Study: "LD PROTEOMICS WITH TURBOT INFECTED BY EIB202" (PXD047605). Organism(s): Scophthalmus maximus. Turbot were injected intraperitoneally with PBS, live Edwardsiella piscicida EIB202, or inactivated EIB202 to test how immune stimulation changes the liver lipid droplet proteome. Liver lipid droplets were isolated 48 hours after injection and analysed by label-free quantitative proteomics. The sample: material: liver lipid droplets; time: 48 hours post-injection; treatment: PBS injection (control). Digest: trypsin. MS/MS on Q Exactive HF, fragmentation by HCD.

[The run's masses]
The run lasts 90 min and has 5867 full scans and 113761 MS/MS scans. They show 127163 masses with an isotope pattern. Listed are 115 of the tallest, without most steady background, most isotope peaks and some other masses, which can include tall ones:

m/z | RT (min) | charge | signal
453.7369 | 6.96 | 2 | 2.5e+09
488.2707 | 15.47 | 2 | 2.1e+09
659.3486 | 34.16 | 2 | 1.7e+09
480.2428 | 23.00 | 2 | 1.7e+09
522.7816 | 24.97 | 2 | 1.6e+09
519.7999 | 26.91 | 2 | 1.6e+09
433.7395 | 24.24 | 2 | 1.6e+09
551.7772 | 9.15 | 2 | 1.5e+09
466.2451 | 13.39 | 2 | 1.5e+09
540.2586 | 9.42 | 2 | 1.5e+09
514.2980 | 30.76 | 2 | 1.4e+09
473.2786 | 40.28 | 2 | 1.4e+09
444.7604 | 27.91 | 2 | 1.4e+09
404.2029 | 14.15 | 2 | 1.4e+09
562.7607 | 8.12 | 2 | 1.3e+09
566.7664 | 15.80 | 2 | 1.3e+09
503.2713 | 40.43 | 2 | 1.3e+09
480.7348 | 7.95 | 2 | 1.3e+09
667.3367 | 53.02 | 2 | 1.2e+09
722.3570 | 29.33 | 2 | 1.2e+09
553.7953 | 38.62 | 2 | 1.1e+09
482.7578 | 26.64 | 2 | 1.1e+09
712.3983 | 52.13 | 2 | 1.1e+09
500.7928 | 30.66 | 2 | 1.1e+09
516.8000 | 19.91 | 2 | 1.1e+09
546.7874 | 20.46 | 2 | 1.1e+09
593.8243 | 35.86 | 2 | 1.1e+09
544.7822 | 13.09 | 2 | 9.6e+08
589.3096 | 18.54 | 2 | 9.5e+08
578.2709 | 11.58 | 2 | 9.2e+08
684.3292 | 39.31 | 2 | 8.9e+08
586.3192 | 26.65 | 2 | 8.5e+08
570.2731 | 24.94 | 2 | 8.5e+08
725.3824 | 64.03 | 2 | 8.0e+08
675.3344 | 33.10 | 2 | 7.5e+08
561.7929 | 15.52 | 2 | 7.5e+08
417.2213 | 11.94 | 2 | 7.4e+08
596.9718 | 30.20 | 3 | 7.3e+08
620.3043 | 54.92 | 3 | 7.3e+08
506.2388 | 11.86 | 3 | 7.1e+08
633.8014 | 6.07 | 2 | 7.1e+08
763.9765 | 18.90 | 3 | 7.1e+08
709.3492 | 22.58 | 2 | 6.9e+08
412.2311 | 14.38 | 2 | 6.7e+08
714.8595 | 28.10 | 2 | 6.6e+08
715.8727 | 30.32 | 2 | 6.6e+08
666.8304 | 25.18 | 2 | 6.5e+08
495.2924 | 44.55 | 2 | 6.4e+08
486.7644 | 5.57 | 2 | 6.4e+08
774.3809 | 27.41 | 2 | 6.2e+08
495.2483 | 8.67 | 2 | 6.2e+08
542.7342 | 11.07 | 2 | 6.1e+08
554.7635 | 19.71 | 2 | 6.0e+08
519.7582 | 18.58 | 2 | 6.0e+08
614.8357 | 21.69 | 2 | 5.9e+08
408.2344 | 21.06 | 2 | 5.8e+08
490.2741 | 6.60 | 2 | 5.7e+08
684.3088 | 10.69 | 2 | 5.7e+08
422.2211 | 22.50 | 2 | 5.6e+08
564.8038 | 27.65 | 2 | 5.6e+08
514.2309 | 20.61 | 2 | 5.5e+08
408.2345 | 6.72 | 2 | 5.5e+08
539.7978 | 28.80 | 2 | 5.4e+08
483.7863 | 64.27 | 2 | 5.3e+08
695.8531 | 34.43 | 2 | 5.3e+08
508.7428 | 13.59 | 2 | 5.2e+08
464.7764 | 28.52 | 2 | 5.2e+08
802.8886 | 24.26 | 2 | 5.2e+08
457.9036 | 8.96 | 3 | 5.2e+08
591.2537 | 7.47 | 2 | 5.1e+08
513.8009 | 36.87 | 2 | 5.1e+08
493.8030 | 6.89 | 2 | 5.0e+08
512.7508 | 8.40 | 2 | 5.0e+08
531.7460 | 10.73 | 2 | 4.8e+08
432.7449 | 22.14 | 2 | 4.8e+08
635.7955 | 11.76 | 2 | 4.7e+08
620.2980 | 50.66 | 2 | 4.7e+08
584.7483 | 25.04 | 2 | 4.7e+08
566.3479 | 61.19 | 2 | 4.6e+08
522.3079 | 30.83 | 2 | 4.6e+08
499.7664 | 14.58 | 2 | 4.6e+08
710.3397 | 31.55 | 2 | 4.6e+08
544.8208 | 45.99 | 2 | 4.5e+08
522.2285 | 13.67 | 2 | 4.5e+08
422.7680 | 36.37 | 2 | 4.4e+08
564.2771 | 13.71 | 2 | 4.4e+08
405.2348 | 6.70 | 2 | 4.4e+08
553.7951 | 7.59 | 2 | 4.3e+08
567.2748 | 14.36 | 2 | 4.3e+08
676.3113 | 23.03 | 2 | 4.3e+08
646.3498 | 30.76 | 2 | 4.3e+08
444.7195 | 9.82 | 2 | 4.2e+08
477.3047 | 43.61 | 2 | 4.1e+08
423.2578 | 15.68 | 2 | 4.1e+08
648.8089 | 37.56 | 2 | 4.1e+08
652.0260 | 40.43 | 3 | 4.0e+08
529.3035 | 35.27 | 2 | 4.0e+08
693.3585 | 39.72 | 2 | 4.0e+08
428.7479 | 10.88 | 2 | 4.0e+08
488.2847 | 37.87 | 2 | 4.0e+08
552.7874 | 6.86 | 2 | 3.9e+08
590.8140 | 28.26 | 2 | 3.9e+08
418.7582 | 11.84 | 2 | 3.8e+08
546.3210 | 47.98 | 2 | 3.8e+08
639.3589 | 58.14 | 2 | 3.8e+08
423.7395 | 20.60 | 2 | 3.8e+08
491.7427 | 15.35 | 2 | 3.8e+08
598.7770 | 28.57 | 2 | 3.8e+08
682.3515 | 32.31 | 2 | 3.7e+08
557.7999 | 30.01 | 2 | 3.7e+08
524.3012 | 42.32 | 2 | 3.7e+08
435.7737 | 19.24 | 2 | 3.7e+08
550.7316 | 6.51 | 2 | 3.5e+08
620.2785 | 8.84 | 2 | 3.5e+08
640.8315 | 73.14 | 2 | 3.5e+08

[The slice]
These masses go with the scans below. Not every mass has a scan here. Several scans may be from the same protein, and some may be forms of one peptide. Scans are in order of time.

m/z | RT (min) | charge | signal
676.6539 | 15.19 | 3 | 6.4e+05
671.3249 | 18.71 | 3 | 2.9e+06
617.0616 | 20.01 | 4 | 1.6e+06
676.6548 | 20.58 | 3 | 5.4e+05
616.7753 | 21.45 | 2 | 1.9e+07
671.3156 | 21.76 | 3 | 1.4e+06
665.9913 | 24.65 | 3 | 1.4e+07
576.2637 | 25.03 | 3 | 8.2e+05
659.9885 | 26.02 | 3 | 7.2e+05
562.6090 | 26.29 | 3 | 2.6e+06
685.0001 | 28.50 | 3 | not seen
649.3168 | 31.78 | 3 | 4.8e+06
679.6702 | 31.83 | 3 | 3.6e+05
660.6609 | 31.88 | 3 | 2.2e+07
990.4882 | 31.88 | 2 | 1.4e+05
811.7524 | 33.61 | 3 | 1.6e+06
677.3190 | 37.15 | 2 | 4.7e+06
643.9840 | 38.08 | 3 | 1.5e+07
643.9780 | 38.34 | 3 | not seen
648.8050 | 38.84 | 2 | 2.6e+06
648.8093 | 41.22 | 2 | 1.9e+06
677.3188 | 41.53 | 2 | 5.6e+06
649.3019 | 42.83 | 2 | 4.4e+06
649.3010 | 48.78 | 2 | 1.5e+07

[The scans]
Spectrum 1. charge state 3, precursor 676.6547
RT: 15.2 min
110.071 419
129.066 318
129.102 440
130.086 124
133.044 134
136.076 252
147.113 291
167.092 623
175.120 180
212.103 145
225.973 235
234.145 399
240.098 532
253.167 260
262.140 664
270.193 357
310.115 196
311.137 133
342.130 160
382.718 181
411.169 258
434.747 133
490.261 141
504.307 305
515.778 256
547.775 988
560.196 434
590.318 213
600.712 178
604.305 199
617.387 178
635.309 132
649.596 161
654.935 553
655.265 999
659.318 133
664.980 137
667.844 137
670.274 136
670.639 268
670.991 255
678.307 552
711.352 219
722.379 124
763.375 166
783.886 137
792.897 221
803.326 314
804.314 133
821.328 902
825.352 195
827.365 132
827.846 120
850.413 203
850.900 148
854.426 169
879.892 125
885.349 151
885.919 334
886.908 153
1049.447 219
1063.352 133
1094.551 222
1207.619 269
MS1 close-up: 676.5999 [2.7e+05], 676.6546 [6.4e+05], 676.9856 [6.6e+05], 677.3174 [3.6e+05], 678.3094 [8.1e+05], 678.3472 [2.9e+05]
Assigned peaks: 110.071 = immonium H, 129.102 = y1-H2O, 130.086 = y1-NH3, 147.113 = y1, 175.120 = b3-H2O(2+), 253.167 = b2-NH3, 262.140 = y2, 270.193 = b2, 342.130 = int. PED, 382.718 = b6(2+), 411.169 = y6(2+), 490.261 = b8(2+), 504.307 = b4, 547.775 = b9(2+), 560.196 = int. PEDW(diox), 604.305 = b10(2+), 617.387 = b5, 670.639 = precursor-H2O(3+), 670.991 = precursor-NH3(3+), 803.326 = y6-H2O, 804.314 = y6-NH3, 821.328 = y6, 879.892 = y14(2+), 1049.447 = y8, 1094.551 = b9, 1207.619 = b10
Proposed sequence: LRPHLM(ox)SQDIPEDW(diox)DK [85%]

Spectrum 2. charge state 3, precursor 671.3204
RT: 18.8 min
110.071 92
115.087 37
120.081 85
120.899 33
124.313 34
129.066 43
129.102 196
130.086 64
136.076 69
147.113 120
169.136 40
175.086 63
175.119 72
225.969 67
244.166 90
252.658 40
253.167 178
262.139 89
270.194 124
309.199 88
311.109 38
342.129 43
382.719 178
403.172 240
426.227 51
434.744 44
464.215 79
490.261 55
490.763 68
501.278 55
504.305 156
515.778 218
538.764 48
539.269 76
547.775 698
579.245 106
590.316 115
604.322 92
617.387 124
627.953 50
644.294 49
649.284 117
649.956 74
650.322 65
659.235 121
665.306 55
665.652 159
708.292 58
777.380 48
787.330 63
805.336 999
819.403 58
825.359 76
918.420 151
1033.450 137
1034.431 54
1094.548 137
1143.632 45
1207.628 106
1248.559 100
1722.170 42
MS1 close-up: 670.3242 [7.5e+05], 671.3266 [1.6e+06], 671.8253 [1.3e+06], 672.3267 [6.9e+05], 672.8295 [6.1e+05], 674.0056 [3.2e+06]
Relative to scan 1, the neutral mass is about 16.00 Da lighter. The peaks in common include scan 1's b5, b6(2+), b8(2+), b9, b9(2+), b10, y1 and y2. Moved by the same mass, divided by the ion's charge: scan 1's y6 to 805.336, y6(2+) to 403.172, y8 to 1033.450.
Assigned peaks: 110.071 = immonium H, 129.102 = y1-H2O, 130.086 = y1-NH3, 147.113 = y1, 175.119 = b3-H2O(2+), 252.658 = b4(2+), 253.167 = b2-NH3, 262.139 = y2, 270.194 = b2, 309.199 = b5(2+), 342.129 = int. PED, 382.719 = b6(2+), 403.172 = y6(2+), 426.227 = b7(2+), 464.215 = y3, 490.261 = b8(2+), 490.763 = b8(2+) 13C, 504.305 = b4, 538.764 = b9-H2O(2+), 539.269 = b9-NH3(2+), 547.775 = b9(2+), 579.245 = y4, 604.322 = b10(2+), 617.387 = b5, 659.235 = int. PEDW(ox)D, 665.652 = precursor-NH3(3+), 708.292 = y5, 787.330 = y6-H2O, 805.336 = y6, 918.420 = y7, 1033.450 = y8, 1094.548 = b9, 1143.632 = b10-CH4SO, 1207.628 = b10, 1248.559 = y10
Proposed sequence: LRPHLM(ox)SQDIPEDW(ox)DK [90%]

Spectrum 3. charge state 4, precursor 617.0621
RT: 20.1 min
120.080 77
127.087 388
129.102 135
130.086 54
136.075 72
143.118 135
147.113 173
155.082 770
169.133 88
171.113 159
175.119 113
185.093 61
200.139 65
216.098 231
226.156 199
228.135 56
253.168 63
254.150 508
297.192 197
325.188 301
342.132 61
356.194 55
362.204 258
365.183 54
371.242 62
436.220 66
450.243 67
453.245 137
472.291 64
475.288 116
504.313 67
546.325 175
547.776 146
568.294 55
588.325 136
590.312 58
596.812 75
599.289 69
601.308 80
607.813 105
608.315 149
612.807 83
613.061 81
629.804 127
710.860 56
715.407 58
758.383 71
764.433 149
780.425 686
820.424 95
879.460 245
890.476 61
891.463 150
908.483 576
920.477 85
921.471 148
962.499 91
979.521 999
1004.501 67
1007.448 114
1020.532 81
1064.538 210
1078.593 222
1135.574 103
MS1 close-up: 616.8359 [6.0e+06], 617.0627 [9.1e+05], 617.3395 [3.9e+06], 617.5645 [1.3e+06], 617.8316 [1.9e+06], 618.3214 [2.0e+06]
Assigned peaks: 127.087 = b2-NH3(2+), 175.119 = y1, 228.135 = y4-NH3(2+), 253.168 = b2-NH3, 342.132 = int. PED, 371.242 = y3, 450.243 = y7-H2O(2+), 472.291 = y4, 504.313 = b4, 547.776 = b9(2+), 612.807 = precursor-NH3(4+), 613.061 = precursor-NH3(4+) 13C, 629.804 = y10(2+), 715.407 = y6, 764.433 = b6, 962.499 = b8-NH3, 979.521 = b8
Proposed sequence: LRPHLM(ox)SQDIPEDW(ox)DKTPVR [20%] or LRPHLM(ox)SQDIP(ox)EDWDKTPVR [15%]
Same sequence; the site is what is uncertain.

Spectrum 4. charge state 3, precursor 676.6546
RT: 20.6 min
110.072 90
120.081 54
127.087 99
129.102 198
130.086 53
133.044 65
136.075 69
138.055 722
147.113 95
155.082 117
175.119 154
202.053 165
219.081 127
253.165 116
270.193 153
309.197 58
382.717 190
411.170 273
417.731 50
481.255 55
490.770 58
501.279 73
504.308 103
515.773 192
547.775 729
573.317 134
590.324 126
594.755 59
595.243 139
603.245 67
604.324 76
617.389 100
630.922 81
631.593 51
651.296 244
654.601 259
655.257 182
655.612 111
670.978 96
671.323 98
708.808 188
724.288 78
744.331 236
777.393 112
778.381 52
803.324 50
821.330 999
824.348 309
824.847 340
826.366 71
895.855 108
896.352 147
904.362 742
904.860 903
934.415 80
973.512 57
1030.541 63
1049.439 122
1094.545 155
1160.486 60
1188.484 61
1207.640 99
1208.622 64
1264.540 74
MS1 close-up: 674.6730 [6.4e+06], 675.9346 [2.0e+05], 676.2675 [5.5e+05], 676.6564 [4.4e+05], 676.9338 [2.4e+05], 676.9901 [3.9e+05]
The same precursor as scan 1, but 5 min later. The peaks in common include scan 1's b6(2+), b9, b9(2+), b10, y1, y6, y6(2+) and y8.
Assigned peaks: 110.072 = immonium H, 127.087 = b2-NH3(2+), 129.102 = y1-H2O, 130.086 = y1-NH3, 147.113 = y1, 175.119 = b3-H2O(2+), 253.165 = b2-NH3, 270.193 = b2, 309.197 = b5(2+), 382.717 = b6(2+), 411.170 = y6(2+), 481.255 = b8-H2O(2+), 504.308 = b4, 547.775 = b9(2+), 595.243 = y4, 604.324 = b10(2+), 617.389 = b5, 670.978 = precursor-NH3(3+), 724.288 = y5, 803.324 = y6-H2O, 821.330 = y6, 934.415 = y7, 1030.541 = b9-CH4SO, 1049.439 = y8, 1094.545 = b9, 1160.486 = y9-NH3, 1207.640 = b10, 1264.540 = y10
Proposed sequence: LRPHLM(ox)SQDIPEDW(diox)DK [85%]

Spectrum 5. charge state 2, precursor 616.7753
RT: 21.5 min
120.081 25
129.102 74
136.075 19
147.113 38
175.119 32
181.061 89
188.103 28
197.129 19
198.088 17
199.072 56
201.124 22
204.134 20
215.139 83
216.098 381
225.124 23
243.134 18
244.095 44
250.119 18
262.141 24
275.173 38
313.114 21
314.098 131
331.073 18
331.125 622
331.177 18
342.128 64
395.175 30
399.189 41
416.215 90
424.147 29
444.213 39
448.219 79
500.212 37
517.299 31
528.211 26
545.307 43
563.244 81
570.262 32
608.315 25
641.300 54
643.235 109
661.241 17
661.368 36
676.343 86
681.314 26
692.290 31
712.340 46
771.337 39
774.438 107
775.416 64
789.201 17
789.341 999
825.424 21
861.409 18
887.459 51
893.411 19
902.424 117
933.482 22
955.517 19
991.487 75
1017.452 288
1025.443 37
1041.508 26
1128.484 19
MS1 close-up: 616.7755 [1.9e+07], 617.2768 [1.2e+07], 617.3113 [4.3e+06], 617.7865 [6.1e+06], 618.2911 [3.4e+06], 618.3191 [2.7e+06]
Assigned peaks: 129.102 = y1-H2O, 147.113 = y1, 188.103 = a2, 198.088 = b2-H2O, 199.072 = b2-NH3, 216.098 = b2, 244.095 = int. QD, 262.141 = y2, 313.114 = b3-H2O, 314.098 = b3-NH3, 331.125 = b3, 342.128 = int. PED, 395.175 = y6(2+), 416.215 = a4, 444.213 = b4, 448.219 = y3, 528.211 = int. PEDW, 563.244 = y4, 643.235 = int. PEDWD, 692.290 = y5, 771.337 = y6-H2O, 789.341 = y6, 902.424 = y7, 1017.452 = y8, 1128.484 = y9-NH3
Proposed sequence: SQDIPEDWDK [99%]

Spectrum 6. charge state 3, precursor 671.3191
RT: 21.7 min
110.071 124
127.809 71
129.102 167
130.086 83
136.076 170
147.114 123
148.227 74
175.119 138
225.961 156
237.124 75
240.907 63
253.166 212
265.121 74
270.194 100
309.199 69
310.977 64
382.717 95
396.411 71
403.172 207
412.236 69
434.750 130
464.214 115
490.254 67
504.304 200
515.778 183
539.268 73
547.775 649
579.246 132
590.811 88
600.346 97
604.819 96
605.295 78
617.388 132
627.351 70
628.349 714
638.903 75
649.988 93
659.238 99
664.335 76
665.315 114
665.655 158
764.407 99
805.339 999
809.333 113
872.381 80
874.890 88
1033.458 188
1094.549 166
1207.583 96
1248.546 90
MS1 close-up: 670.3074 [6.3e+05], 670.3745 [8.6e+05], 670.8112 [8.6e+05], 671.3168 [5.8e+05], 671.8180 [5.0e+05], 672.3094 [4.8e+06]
Assigned peaks: 110.071 = immonium H, 129.102 = y1-H2O, 130.086 = y1-NH3, 147.114 = y1, 175.119 = b3-H2O(2+), 253.166 = b2-NH3, 270.194 = b2, 309.199 = b5(2+), 382.717 = b6(2+), 403.172 = y6(2+), 464.214 = y3, 490.254 = b8(2+), 504.304 = b4, 539.268 = b9-NH3(2+), 547.775 = b9(2+), 579.246 = y4, 617.388 = b5, 649.988 = precursor-CH4SO(3+), 659.238 = int. PEDW(ox)D, 665.315 = precursor-H2O(3+), 665.655 = precursor-NH3(3+), 805.339 = y6, 1033.458 = y8, 1094.549 = b9, 1248.546 = y10
Proposed sequence: LRPHLM(ox)SQDIPEDW(ox)DK [40%]

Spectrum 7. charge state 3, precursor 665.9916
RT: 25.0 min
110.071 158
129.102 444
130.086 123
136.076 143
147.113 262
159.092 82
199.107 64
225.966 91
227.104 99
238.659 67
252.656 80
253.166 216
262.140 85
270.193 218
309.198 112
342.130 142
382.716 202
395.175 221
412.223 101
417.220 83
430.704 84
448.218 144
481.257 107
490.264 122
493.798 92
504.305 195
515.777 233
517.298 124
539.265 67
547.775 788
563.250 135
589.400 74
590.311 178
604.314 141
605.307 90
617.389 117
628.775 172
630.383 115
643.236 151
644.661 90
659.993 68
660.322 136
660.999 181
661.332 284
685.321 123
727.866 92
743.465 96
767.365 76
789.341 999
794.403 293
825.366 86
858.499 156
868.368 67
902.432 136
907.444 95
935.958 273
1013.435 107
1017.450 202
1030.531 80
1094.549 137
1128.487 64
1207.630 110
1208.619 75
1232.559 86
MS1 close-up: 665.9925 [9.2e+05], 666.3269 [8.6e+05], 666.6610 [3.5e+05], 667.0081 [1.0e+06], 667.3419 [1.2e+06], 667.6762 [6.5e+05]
Relative to scan 2, this peptide measures about 15.99 Da lighter. Shared peaks include scan 2's b6(2+), b8(2+), b9, b9(2+), b10, b10(2+), y1 and y2. Moved by the same mass, divided by the ion's charge: scan 2's y3 to 448.218, y4 to 563.250, y6 to 789.341, y6(2+) to 395.175, y7 to 902.432.
Assigned peaks: 110.071 = immonium H, 129.102 = y1-H2O, 130.086 = y1-NH3, 147.113 = y1, 159.092 = immonium W, 199.107 = int. PE-CO, 227.104 = int. PE, 252.656 = b4(2+), 253.166 = b2-NH3, 262.140 = y2, 270.193 = b2, 309.198 = b5(2+), 342.130 = int. PED, 382.716 = b6(2+), 395.175 = y6(2+), 448.218 = y3, 481.257 = b8-H2O(2+), 490.264 = b8(2+), 504.305 = b4, 539.265 = b9-NH3(2+), 547.775 = b9(2+), 563.250 = y4, 604.314 = b10(2+), 617.389 = b5, 643.236 = int. PEDWD, 644.661 = precursor-CH4SO(3+), 659.993 = precursor-H2O(3+), 660.322 = precursor-NH3(3+), 789.341 = y6, 902.432 = y7, 1017.450 = y8, 1094.549 = b9, 1128.487 = y9-NH3, 1207.630 = b10
Proposed sequence: LRPHLM(ox)SQDIPEDWDK [99%]

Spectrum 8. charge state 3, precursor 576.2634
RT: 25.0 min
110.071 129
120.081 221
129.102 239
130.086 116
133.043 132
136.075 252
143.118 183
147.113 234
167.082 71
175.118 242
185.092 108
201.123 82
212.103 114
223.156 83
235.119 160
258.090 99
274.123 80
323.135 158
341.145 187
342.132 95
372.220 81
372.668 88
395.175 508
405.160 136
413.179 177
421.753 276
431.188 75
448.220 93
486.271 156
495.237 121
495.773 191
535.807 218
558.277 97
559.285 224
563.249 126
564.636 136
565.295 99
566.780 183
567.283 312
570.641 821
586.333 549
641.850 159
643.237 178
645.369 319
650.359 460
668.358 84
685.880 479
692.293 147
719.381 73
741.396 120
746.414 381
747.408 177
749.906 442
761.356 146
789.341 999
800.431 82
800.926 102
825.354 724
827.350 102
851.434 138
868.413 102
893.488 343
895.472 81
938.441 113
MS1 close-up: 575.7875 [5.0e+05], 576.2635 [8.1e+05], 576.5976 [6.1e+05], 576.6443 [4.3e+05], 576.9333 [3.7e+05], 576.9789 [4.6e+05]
Relative to scan 7, this peptide measures about 269.18 Da lighter. The peaks in common include that scan's y1, y3, y4, y6 and y6(2+). Moved by the same mass, divided by the ion's charge: scan 7's b4 to 235.119 (b2 here), b9 to 825.354 (b7 here), b9(2+) to 413.179 (b7(2+) here), b10 to 938.441 (b8 here).
Assigned peaks: 110.071 = immonium H, 129.102 = y1-H2O, 130.086 = y1-NH3, 147.113 = y1, 235.119 = b2, 342.132 = int. PED, 395.175 = y6(2+), 413.179 = b7(2+), 431.188 = y3-NH3, 448.220 = y3, 495.237 = b4, 563.249 = y4, 643.237 = int. PEDWD, 692.293 = y5, 761.356 = b7-CH4SO, 789.341 = y6, 825.354 = b7, 938.441 = b8
Proposed sequence: PHLM(ox)SQDIPEDWDK [99%]

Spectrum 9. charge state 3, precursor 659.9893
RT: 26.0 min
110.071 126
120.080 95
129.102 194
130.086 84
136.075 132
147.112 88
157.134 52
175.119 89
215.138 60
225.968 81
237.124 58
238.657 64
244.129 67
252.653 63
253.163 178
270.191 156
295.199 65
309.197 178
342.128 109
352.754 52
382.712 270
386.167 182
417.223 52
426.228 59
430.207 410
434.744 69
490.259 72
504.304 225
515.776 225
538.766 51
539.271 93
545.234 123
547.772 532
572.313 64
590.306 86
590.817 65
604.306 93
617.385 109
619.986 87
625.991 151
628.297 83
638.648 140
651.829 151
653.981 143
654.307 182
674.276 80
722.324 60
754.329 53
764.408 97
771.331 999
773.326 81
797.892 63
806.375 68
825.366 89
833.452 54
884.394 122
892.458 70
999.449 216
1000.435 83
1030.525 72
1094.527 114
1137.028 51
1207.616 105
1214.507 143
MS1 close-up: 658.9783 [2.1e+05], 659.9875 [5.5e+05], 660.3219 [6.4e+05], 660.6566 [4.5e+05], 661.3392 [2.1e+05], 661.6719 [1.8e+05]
Compared with scan 7, this peptide measures about 18.01 Da lighter. Shared peaks include scan 7's b5(2+), b6(2+), b8(2+), b9, b9(2+), b10, b10(2+) and y1. Moved by the same mass, divided by the ion's charge: scan 7's y2 to 244.129, y3 to 430.207, y4 to 545.234, y6 to 771.331, y6(2+) to 386.167.
Assigned peaks: 110.071 = immonium H, 129.102 = y1-H2O, 130.086 = y1-NH3, 147.112 = y1, 175.119 = b3-H2O(2+), 244.129 = y2, 252.653 = b4(2+), 253.163 = b2-NH3, 270.191 = b2, 309.197 = b5(2+), 342.128 = int. PED, 382.712 = b6(2+), 386.167 = y6(2+), 417.223 = b7-H2O(2+), 426.228 = b7(2+), 430.207 = y3, 490.259 = b8(2+), 504.304 = b4, 538.766 = b9-H2O(2+), 545.234 = y4, 547.772 = b9(2+), 604.306 = b10(2+), 617.385 = b5, 638.648 = precursor-CH4SO(3+), 653.981 = precursor-H2O(3+), 654.307 = precursor-NH3(3+), 674.276 = y5, 771.331 = y6, 833.452 = b7-H2O, 999.449 = y8, 1094.527 = b9, 1207.616 = b10
Proposed sequence: LRPHLM(ox)SQDIPEDWD(-h2o)K [85%]

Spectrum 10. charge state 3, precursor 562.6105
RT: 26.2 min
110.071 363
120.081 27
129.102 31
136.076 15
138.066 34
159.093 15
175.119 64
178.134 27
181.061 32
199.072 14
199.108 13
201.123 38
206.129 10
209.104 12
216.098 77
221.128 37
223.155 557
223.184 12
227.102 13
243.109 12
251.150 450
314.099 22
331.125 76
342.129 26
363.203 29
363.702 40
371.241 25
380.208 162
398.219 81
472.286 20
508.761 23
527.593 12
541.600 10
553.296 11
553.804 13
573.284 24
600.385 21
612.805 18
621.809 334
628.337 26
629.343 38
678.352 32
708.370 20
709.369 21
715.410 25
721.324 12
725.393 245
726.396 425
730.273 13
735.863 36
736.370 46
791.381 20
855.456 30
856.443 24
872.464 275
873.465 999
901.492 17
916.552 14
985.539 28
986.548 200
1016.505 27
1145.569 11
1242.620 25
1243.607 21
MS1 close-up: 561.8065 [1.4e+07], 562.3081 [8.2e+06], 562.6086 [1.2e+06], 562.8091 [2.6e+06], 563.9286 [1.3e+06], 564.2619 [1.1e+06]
Relative to scan 5, this peptide measures about 453.27 Da heavier. Shared peaks include that scan's b2 and b3. Shifted by that mass: scan 5's y1 to 600.385 (y5 here), y2 to 715.410 (y6 here), y3 to 901.492 (y7 here), y4 to 1016.505 (y8 here), y5 to 1145.569 (y9 here).
Assigned peaks: 159.093 = immonium W, 175.119 = y1, 199.072 = b2-NH3, 216.098 = b2, 314.099 = b3-NH3, 331.125 = b3, 371.241 = y3, 472.286 = y4, 508.761 = y8(2+), 573.284 = y9(2+), 600.385 = y5, 612.805 = y10-H2O(2+), 621.809 = y10(2+), 678.352 = y11(2+), 715.410 = y6, 735.863 = y12(2+), 736.370 = y12(2+) 13C, 791.381 = y13-NH3(2+), 901.492 = y7, 1016.505 = y8, 1145.569 = y9, 1242.620 = y10
Proposed sequence: SQDIPEDWDKTPVR [99%]

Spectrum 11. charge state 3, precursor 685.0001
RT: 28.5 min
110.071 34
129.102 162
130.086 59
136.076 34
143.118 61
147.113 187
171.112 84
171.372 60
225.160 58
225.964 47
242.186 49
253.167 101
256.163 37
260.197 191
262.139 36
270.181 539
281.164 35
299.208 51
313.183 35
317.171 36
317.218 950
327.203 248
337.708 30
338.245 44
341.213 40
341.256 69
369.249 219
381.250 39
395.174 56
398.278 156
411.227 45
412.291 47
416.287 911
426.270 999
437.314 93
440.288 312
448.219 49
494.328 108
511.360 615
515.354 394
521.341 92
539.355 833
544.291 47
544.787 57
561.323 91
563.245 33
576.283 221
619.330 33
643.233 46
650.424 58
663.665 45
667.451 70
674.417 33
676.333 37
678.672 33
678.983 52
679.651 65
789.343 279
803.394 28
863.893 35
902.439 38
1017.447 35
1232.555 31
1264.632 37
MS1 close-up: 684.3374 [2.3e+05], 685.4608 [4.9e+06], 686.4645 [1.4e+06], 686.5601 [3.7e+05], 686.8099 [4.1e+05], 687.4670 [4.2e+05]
Relative to scan 7, the neutral mass is about 57.03 Da heavier. Shared peaks include that scan's y1, y2, y3, y4, y6, y6(2+), y7 and y8. Shifted by that mass, divided by the ion's charge: that scan's b4 to 561.323, b4(2+) to 281.164, b5 to 674.417, b5(2+) to 337.708, b6(2+) to 411.227.
Assigned peaks: 110.071 = immonium H, 129.102 = y1-H2O, 130.086 = y1-NH3, 147.113 = y1, 253.167 = b2-NH3, 262.139 = y2, 281.164 = b4(2+), 337.708 = b5(2+), 395.174 = y6(2+), 411.227 = b6(2+), 448.219 = y3, 544.291 = b4-NH3, 561.323 = b4, 563.245 = y4, 576.283 = b9(2+), 663.665 = precursor-CH4SO(3+), 674.417 = b5, 678.983 = precursor-H2O(3+), 789.343 = y6, 803.394 = b13(2+), 902.439 = y7, 1017.447 = y8, 1232.555 = y10, 1264.632 = b10
Proposed sequence: LRPH(cam)LM(ox)SQDIPEDWDK [65%] or (cam)-LRPHLM(ox)SQDIPEDWDK [15%]
Same sequence; the site is what is uncertain.

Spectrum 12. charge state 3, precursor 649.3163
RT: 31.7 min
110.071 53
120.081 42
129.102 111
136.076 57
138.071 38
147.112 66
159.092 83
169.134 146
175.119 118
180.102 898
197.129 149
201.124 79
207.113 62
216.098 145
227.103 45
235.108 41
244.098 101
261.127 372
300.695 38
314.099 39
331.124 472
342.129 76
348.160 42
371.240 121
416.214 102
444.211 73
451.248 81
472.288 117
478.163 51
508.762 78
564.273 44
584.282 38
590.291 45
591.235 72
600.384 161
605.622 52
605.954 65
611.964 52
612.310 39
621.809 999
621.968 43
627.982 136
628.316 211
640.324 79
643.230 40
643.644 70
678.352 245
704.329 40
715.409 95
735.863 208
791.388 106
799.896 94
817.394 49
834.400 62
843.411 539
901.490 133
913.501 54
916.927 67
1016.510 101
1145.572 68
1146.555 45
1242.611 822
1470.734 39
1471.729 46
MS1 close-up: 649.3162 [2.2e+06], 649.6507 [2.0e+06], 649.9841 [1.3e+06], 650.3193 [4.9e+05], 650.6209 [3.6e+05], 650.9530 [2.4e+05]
Compared with scan 10, this peptide measures about 260.12 Da heavier. Recurring here: that scan's y6, y7, y8, y8(2+), y10, y10(2+), y11(2+) and y12(2+).
Assigned peaks: 159.092 = immonium W, 175.119 = y1, 197.129 = b2-CH4SO, 216.098 = int. SQ, 227.103 = int. PE, 261.127 = b2, 300.695 = y5(2+), 331.124 = int. SQD, 342.129 = int. PED, 348.160 = b3, 371.240 = y3, 444.211 = int. SQDI, 451.248 = y7(2+), 472.288 = y4, 478.163 = int. M(ox)SQD, 508.762 = y8(2+), 564.273 = y9-H2O(2+), 600.384 = y5, 621.809 = y10(2+), 627.982 = precursor-CH4SO(3+), 628.316 = precursor-CH4SO(3+) 13C, 643.644 = precursor-NH3(3+), 678.352 = y11(2+), 704.329 = b6, 715.409 = y6, 735.863 = y12(2+), 791.388 = y13-NH3(2+), 799.896 = y13(2+), 834.400 = y14-H2O(2+), 843.411 = y14(2+), 901.490 = y7, 916.927 = y15(2+), 1016.510 = y8, 1242.611 = y10, 1470.734 = y12, 1471.729 = y12 13C
Proposed sequence: LM(ox)SQDIPEDWDKTPVR [99%]

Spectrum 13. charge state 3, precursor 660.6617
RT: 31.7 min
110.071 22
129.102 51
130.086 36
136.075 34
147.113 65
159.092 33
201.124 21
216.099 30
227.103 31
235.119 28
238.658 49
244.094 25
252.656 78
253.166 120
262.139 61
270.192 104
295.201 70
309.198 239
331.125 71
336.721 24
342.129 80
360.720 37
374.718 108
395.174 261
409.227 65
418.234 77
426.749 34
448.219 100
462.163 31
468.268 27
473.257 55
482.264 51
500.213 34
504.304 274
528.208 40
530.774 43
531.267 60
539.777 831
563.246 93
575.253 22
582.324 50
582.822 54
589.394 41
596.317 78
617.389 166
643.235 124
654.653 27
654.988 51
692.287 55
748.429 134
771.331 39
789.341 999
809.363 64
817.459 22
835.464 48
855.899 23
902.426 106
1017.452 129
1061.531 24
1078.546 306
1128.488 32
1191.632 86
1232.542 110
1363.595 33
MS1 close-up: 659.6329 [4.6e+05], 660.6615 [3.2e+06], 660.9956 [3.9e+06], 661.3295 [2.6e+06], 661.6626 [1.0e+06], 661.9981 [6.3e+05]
Against scan 7, the neutral mass is about 15.99 Da lighter. Shared peaks include scan 7's y1, y2, y3, y4, y6, y6(2+), y7 and y8. Moved by the same mass, divided by the ion's charge: scan 7's b6(2+) to 374.718, b8(2+) to 482.264, b9 to 1078.546, b9(2+) to 539.777, b10 to 1191.632.
Assigned peaks: 110.071 = immonium H, 129.102 = y1-H2O, 130.086 = y1-NH3, 147.113 = y1, 159.092 = immonium W, 216.099 = y3-NH3(2+), 227.103 = int. PE, 235.119 = int. PH, 244.094 = int. QD, 252.656 = b4(2+), 253.166 = b2-NH3, 262.139 = y2, 270.192 = b2, 309.198 = b5(2+), 331.125 = int. SQD, 342.129 = int. PED, 374.718 = b6(2+), 395.174 = y6(2+), 409.227 = b7-H2O(2+), 418.234 = b7(2+), 448.219 = y3, 462.163 = int. MSQD, 473.257 = b8-H2O(2+), 482.264 = b8(2+), 504.304 = b4, 528.208 = int. PEDW, 530.774 = b9-H2O(2+), 531.267 = b9-NH3(2+), 539.777 = b9(2+), 563.246 = y4, 589.394 = a5, 596.317 = b10(2+), 617.389 = b5, 643.235 = int. PEDWD, 654.653 = precursor-H2O(3+), 654.988 = precursor-NH3(3+), 692.287 = y5, 748.429 = b6, 771.331 = y6-H2O, 789.341 = y6, 835.464 = b7, 855.899 = y14(2+), 902.426 = y7, 1017.452 = y8, 1078.546 = b9, 1128.488 = y9-NH3, 1191.632 = b10, 1232.542 = y10, 1363.595 = y11
Proposed sequence: LRPHLMSQDIPEDWDK [99%]

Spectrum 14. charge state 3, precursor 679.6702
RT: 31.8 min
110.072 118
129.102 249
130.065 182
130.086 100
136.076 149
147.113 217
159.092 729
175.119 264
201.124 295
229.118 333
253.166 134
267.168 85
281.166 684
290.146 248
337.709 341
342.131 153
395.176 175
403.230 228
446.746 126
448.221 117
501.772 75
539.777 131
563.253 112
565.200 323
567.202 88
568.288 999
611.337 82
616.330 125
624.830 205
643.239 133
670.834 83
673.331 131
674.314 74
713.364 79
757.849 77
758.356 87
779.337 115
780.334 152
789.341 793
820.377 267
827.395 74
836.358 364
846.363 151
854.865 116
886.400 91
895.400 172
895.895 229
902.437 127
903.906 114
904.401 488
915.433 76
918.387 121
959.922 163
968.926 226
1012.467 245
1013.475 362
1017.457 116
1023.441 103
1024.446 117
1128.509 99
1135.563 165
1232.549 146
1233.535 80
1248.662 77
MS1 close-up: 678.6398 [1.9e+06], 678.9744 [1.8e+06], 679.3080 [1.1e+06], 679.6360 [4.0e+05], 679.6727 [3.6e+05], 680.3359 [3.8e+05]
Against scan 13, the neutral mass is about 57.03 Da heavier. Recurring here: that scan's y1, y3, y4, y6, y6(2+), y7, y8 and y10. Moved by the same mass, divided by the ion's charge: scan 13's b4(2+) to 281.166, b5(2+) to 337.709, b6(2+) to 403.230, b7(2+) to 446.746, b9 to 1135.563.
Assigned peaks: 110.072 = immonium H, 129.102 = y1-H2O, 130.086 = y1-NH3, 147.113 = y1, 159.092 = immonium W, 175.119 = b3-H2O(2+), 201.124 = int. DI-CO, 229.118 = int. DI, 253.166 = b2-NH3, 281.166 = b4(2+), 337.709 = b5(2+), 342.131 = int. PED, 395.176 = y6(2+), 403.230 = b6(2+), 446.746 = b7(2+), 448.221 = y3, 501.772 = b8-H2O(2+), 563.253 = y4, 568.288 = b9(2+), 624.830 = b10(2+), 643.239 = int. PEDWD, 789.341 = y6, 902.437 = y7, 1017.457 = y8, 1135.563 = b9, 1232.549 = y10, 1248.662 = b10
Proposed sequence: LRPH(cam)LMSQDIPEDWDK [70%]

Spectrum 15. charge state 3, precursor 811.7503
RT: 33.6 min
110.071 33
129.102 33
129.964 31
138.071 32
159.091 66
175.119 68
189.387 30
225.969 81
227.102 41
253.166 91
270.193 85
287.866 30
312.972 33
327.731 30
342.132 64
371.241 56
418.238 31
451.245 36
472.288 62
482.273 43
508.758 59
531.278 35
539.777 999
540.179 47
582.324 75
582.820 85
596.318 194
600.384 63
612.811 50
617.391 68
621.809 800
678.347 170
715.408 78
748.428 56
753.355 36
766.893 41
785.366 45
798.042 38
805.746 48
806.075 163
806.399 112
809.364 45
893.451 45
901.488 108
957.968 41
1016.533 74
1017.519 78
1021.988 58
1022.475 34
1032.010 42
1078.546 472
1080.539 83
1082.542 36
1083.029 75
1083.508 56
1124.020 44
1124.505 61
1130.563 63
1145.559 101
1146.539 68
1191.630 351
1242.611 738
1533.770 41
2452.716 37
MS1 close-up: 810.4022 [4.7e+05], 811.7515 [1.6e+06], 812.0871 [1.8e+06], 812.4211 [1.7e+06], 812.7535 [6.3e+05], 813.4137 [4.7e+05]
Compared with scan 13, the neutral mass is about 453.27 Da heavier. The peaks in common include that scan's b2, b5, b6, b7(2+), b9, b9(2+), b10 and b10(2+). Shifted by that mass: that scan's y1 to 600.384 (y5 here), y2 to 715.408 (y6 here), y3 to 901.488 (y7 here), y5 to 1145.559 (y9 here), y6 to 1242.611 (y10 here).
Assigned peaks: 110.071 = immonium H, 159.091 = immonium W, 175.119 = y1, 227.102 = int. PE, 253.166 = b2-NH3, 270.193 = b2, 342.132 = int. PED, 371.241 = y3, 418.238 = b7(2+), 451.245 = y7(2+), 472.288 = y4, 508.758 = y8(2+), 539.777 = b9(2+), 596.318 = b10(2+), 600.384 = y5, 612.811 = y10-H2O(2+), 617.391 = b5, 621.809 = y10(2+), 678.347 = y11(2+), 715.408 = y6, 748.428 = b6, 766.893 = b13(2+), 805.746 = precursor-H2O(3+), 806.075 = precursor-NH3(3+), 901.488 = y7, 1032.010 = b17(2+), 1078.546 = b9, 1080.539 = b18(2+), 1082.542 = y18(2+), 1145.559 = y9, 1191.630 = b10, 1242.611 = y10
Proposed sequence: LRPHLMSQDIPEDWDKTPVR [99%]

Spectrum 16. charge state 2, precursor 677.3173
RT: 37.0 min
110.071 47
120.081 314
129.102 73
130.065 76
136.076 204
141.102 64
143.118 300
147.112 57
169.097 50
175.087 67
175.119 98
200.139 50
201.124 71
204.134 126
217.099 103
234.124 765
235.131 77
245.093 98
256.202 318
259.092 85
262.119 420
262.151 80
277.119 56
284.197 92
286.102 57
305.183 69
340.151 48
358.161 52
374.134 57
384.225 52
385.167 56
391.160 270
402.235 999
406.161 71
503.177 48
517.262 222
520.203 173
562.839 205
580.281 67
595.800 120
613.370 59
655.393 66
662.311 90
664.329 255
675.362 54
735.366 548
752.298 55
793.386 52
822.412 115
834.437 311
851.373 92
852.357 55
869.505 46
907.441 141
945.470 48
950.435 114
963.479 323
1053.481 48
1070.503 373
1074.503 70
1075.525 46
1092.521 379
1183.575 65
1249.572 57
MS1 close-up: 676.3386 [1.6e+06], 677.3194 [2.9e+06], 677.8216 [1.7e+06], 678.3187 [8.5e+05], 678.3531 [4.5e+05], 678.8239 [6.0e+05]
Assigned peaks: nothing assigned
Proposed sequence: none found

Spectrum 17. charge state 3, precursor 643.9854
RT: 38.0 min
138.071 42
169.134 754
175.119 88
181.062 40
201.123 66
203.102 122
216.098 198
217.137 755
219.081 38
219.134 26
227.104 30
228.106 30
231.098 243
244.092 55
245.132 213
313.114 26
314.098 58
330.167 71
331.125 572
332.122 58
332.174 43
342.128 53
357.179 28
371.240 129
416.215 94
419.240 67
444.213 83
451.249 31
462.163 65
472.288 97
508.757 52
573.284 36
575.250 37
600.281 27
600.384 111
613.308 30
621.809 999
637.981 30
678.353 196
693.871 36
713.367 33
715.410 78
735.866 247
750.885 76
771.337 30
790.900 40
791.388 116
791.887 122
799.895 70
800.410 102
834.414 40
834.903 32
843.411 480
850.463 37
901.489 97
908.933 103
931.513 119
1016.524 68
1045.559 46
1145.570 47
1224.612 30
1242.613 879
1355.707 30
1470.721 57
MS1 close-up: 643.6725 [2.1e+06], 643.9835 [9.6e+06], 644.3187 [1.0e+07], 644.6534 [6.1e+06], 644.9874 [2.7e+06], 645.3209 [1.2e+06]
Compared with scan 12, this peptide measures about 15.99 Da lighter. Recurring here: that scan's y8(2+), y10, y10(2+), y11(2+), y12, y12(2+), y13(2+) and y14(2+). Moved by the same mass, divided by the ion's charge: that scan's b2 to 245.132, y15(2+) to 908.933.
Assigned peaks: 175.119 = y1, 216.098 = int. SQ, 217.137 = a2, 219.081 = int. MS, 227.104 = int. PE, 244.092 = int. QD, 245.132 = b2, 313.114 = int. SQD-H2O, 331.125 = int. SQD, 342.128 = int. PED, 357.179 = int. QDI, 371.240 = y3, 444.213 = int. SQDI, 451.249 = y7(2+), 462.163 = int. MSQD, 472.288 = y4, 508.757 = y8(2+), 573.284 = y9(2+), 575.250 = b5, 600.384 = y5, 621.809 = y10(2+), 637.981 = precursor-H2O(3+), 678.353 = y11(2+), 715.410 = y6, 735.866 = y12(2+), 771.337 = int. PEDWDK, 791.388 = y13-NH3(2+), 791.887 = y13-NH3(2+) 13C, 799.895 = y13(2+), 834.903 = y14-NH3(2+), 843.411 = y14(2+), 901.489 = y7, 908.933 = y15(2+), 1016.524 = y8, 1145.570 = y9, 1224.612 = y10-H2O, 1242.613 = y10, 1355.707 = y11, 1470.721 = y12
Proposed sequence: LMSQDIPEDWDKTPVR [99%]

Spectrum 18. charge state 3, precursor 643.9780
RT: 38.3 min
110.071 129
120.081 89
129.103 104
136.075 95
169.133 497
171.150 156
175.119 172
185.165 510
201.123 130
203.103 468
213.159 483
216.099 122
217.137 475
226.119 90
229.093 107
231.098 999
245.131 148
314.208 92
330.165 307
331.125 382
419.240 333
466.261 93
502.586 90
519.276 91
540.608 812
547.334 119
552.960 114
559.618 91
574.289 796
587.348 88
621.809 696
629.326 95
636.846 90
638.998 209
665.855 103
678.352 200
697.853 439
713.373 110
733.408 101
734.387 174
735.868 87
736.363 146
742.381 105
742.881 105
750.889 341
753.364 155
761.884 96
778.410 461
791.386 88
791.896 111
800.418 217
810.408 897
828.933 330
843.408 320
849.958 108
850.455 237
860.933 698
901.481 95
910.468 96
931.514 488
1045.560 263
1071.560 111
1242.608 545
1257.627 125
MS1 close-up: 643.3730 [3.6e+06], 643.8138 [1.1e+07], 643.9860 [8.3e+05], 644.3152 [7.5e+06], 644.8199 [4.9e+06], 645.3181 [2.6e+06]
The same precursor as scan 17 and at about the same time. The peaks in common include that scan's b2, y1, y7, y10, y10(2+), y11(2+), y12(2+) and y14(2+).
Assigned peaks: 175.119 = y1, 217.137 = a2, 245.131 = b2, 621.809 = y10(2+), 678.352 = y11(2+), 735.868 = y12(2+), 791.386 = y13-NH3(2+), 843.408 = y14(2+), 901.481 = y7, 1242.608 = y10
Proposed sequence: LMSQDIPEDWDKTPVR [70%]

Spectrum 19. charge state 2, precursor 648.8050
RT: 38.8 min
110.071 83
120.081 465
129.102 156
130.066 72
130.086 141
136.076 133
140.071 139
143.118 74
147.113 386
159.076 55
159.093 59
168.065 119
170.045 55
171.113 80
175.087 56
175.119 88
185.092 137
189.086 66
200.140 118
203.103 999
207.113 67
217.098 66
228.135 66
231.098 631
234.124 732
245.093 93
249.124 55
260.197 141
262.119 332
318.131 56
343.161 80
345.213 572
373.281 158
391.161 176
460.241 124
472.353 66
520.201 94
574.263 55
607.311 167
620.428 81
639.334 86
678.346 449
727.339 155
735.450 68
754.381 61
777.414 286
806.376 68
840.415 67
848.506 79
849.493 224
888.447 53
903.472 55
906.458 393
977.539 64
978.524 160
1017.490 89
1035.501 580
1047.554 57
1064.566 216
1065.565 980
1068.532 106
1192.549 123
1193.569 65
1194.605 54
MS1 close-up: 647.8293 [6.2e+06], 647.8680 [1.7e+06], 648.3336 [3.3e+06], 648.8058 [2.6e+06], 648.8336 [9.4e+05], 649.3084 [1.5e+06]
Assigned peaks: 120.081 = immonium F, 129.102 = y1-H2O, 130.086 = y1-NH3, 143.118 = int. VA-CO, 147.113 = y1, 171.113 = int. VA, 234.124 = a2, 245.093 = b2-NH3, 262.119 = b2, 345.213 = y3, 391.161 = b3, 460.241 = y4, 520.201 = b4, 607.311 = y5, 678.346 = y6, 777.414 = y7, 888.447 = y8-H2O, 906.458 = y8, 1017.490 = y9-H2O, 1035.501 = y9
Proposed sequence: NFEEVAFDPTK [90%]

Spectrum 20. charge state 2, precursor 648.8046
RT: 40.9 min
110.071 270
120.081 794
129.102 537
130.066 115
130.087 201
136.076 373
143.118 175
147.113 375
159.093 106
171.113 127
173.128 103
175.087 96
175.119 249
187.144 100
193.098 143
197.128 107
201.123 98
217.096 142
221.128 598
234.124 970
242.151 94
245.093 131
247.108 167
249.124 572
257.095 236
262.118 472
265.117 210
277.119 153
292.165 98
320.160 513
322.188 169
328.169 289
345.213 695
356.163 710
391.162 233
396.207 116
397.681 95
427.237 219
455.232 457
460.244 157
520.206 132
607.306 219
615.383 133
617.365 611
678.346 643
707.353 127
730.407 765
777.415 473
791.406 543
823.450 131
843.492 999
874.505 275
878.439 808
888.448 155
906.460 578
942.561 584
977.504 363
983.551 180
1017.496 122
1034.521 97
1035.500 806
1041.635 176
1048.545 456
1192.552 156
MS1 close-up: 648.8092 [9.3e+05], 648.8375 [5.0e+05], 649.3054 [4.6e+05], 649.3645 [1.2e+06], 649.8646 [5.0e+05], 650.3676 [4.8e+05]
Same precursor as scan 19, but 2 min later. Recurring here: scan 19's y1, y3, y4, y5, y6, y7, y8 and y9.
Assigned peaks: 120.081 = immonium F, 129.102 = y1-H2O, 130.087 = y1-NH3, 147.113 = y1, 234.124 = a2, 245.093 = b2-NH3, 262.118 = b2, 345.213 = y3, 391.162 = b3, 460.244 = y4, 520.206 = b4, 607.306 = y5, 678.346 = y6, 777.415 = y7, 888.448 = y8-H2O, 906.460 = y8, 1017.496 = y9-H2O, 1035.500 = y9
Proposed sequence: NFEEVAFDPTK [90%]

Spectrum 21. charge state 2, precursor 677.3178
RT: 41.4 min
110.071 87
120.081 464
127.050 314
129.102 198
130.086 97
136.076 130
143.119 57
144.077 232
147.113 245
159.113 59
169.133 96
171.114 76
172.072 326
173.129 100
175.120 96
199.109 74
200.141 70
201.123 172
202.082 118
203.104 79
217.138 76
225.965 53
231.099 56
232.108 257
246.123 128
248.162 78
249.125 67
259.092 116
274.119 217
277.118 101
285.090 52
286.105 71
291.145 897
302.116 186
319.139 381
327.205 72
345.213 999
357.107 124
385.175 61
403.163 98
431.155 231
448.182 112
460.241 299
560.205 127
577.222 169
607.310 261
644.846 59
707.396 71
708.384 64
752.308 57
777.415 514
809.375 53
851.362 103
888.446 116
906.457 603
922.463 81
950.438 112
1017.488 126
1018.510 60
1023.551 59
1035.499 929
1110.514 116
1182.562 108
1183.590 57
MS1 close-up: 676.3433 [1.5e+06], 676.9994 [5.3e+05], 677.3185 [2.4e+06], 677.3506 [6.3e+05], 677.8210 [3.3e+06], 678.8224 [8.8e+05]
Compared with scan 19, the neutral mass is about 57.03 Da heavier. The peaks in common include that scan's y1, y3, y4, y5, y7, y8 and y9. Moved by the same mass: that scan's b2 to 319.139, b3 to 448.182, b4 to 577.222.
Assigned peaks: 120.081 = immonium F, 129.102 = y1-H2O, 130.086 = y1-NH3, 143.119 = int. VA-CO, 144.077 = a1, 147.113 = y1, 171.114 = int. VA, 172.072 = b1, 199.109 = int. PT, 231.099 = int. EE-CO, 248.162 = y2, 249.125 = int. FE-CO, 259.092 = int. EE, 277.118 = int. FE, 291.145 = a2, 302.116 = b2-NH3, 319.139 = b2, 327.205 = y3-H2O, 345.213 = y3, 431.155 = b3-NH3, 448.182 = b3, 460.241 = y4, 560.205 = b4-NH3, 577.222 = b4, 607.310 = y5, 777.415 = y7, 888.446 = y8-H2O, 906.457 = y8, 1017.488 = y9-H2O, 1035.499 = y9, 1182.562 = y10
Proposed sequence: (cam)-NFEEVAFDPTK [65%]

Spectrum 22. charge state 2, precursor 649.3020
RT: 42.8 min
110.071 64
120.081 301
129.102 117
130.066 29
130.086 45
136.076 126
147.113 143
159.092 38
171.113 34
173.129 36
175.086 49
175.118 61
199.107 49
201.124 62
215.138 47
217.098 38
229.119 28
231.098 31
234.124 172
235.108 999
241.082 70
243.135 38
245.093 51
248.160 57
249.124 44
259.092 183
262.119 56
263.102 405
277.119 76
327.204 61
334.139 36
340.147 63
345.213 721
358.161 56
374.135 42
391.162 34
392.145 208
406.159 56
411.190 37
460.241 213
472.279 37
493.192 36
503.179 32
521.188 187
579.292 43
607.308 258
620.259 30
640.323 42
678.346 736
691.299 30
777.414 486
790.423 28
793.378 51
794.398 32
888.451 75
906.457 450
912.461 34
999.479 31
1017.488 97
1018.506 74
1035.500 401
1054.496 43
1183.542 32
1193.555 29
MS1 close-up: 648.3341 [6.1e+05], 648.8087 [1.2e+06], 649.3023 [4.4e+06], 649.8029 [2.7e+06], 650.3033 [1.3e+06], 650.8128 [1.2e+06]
Compared with scan 19, the neutral mass is about 0.99 Da heavier. Recurring here: that scan's y1, y3, y4, y5, y6, y7, y8 and y9. Shifted by that mass: scan 19's b3 to 392.145, b4 to 521.188.
Assigned peaks: 120.081 = immonium F, 129.102 = y1-H2O, 130.086 = y1-NH3, 147.113 = y1, 171.113 = int. VA, 199.107 = int. PT, 201.124 = int. EV-CO, 229.119 = int. EV, 231.098 = int. EE-CO, 235.108 = a2, 241.082 = int. EE-H2O, 245.093 = b2-H2O, 248.160 = y2, 249.124 = int. FE-CO, 259.092 = int. EE, 263.102 = b2, 277.119 = int. FE, 327.204 = y3-H2O, 334.139 = int. AFD, 340.147 = int. EEV-H2O, 345.213 = y3, 358.161 = int. EEV, 374.135 = b3-H2O, 392.145 = b3, 406.159 = int. FEE, 460.241 = y4, 493.192 = a4, 503.179 = b4-H2O, 521.188 = b4, 607.308 = y5, 620.259 = b5, 678.346 = y6, 691.299 = b6, 777.414 = y7, 888.451 = y8-H2O, 906.457 = y8, 1017.488 = y9-H2O, 1035.500 = y9
Proposed sequence: N(deam)FEEVAFDPTK [98%]

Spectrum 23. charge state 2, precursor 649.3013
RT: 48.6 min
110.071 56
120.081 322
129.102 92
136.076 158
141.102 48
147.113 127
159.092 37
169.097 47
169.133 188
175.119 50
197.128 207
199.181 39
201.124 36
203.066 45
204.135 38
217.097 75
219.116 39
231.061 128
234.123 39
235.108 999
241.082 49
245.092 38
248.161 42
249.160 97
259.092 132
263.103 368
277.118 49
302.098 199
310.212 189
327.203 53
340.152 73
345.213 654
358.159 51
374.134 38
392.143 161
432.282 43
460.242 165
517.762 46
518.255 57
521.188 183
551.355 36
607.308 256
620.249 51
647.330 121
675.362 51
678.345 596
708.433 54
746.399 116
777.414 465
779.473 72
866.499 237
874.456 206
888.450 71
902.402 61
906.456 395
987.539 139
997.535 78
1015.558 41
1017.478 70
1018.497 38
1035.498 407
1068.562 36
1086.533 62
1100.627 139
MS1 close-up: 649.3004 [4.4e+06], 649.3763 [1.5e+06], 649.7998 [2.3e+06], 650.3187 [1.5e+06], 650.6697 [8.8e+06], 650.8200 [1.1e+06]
Same precursor as scan 22, but 6 min later. Shared peaks include that scan's y2, y3, y4, y5, y6, y7, y8 and y9.
Assigned peaks: 120.081 = immonium F, 129.102 = y1-H2O, 147.113 = y1, 235.108 = a2, 241.082 = int. EE-H2O, 245.092 = b2-H2O, 248.161 = y2, 259.092 = int. EE, 263.103 = b2, 277.118 = int. FE, 327.203 = y3-H2O, 340.152 = int. EEV-H2O, 345.213 = y3, 358.159 = int. EEV, 374.134 = b3-H2O, 392.143 = b3, 460.242 = y4, 518.255 = y9(2+), 521.188 = b4, 607.308 = y5, 678.345 = y6, 777.414 = y7, 888.450 = y8-H2O, 906.456 = y8, 1035.498 = y9
Proposed sequence: N(deam)FEEVAFDPTK [98%]

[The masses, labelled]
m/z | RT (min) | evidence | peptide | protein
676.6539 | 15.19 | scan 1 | LRPHLM(ox)SQDIPEDW(diox)DK | Protein disulfide-isomerase (A0A6A4T1H6)
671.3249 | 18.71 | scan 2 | LRPHLM(ox)SQDIPEDW(ox)DK | Protein disulfide-isomerase (A0A6A4T1H6)
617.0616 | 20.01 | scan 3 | LRPHLM(ox)SQDIPEDW(ox)DKTPVR (only a guess) | Protein disulfide-isomerase (A0A6A4T1H6), if the peptide is right
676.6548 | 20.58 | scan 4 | LRPHLM(ox)SQDIPEDW(diox)DK | Protein disulfide-isomerase (A0A6A4T1H6)
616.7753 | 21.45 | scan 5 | SQDIPEDWDK | Protein disulfide-isomerase (A0A6A4T1H6)
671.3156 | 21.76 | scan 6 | LRPHLM(ox)SQDIPEDW(ox)DK (only a guess) | Protein disulfide-isomerase (A0A6A4T1H6), if the peptide is right
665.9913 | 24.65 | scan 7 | LRPHLM(ox)SQDIPEDWDK | Protein disulfide-isomerase (A0A6A4T1H6)
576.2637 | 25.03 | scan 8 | PHLM(ox)SQDIPEDWDK | Protein disulfide-isomerase (A0A6A4T1H6)
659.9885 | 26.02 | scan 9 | LRPHLM(ox)SQDIPEDWD(-h2o)K | Protein disulfide-isomerase (A0A6A4T1H6)
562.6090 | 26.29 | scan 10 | SQDIPEDWDKTPVR | Protein disulfide-isomerase (A0A6A4T1H6)
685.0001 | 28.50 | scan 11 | LRPH(cam)LM(ox)SQDIPEDWDK (uncertain) | Protein disulfide-isomerase (A0A6A4T1H6), if the peptide is right
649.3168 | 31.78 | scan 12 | LM(ox)SQDIPEDWDKTPVR | Protein disulfide-isomerase (A0A6A4T1H6)
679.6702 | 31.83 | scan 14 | LRPH(cam)LMSQDIPEDWDK (uncertain) | Protein disulfide-isomerase (A0A6A4T1H6), if the peptide is right
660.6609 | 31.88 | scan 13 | LRPHLMSQDIPEDWDK | Protein disulfide-isomerase (A0A6A4T1H6)
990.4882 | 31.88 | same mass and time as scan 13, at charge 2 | LRPHLMSQDIPEDWDK | Protein disulfide-isomerase (A0A6A4T1H6)
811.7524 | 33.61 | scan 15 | LRPHLMSQDIPEDWDKTPVR | Protein disulfide-isomerase (A0A6A4T1H6)
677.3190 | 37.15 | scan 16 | unknown | -
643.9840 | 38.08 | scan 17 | LMSQDIPEDWDKTPVR | Protein disulfide-isomerase (A0A6A4T1H6)
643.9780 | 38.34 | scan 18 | LMSQDIPEDWDKTPVR (uncertain) | Protein disulfide-isomerase (A0A6A4T1H6), if the peptide is right
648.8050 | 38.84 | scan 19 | NFEEVAFDPTK | Protein disulfide-isomerase (A0A6A4T1H6)
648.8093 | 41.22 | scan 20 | NFEEVAFDPTK | Protein disulfide-isomerase (A0A6A4T1H6)
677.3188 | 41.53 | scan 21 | (cam)-NFEEVAFDPTK (uncertain) | Protein disulfide-isomerase (A0A6A4T1H6), if the peptide is right
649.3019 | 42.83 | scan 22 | N(deam)FEEVAFDPTK | Protein disulfide-isomerase (A0A6A4T1H6)
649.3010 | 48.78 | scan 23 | N(deam)FEEVAFDPTK | Protein disulfide-isomerase (A0A6A4T1H6)

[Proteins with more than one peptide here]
- Scans 1, 2, 4, 5, 7, 8, 9, 10, 12, 13, 15, 17, 19, 20, 22 and 23: 7 peptides of Protein disulfide-isomerase (F2P81_010754, A0A6A4T1H6). These scans cover residues 349-368 and 374-384 of its 693 residues. Scans 3, 6, 11, 14, 18 and 21 may belong here too.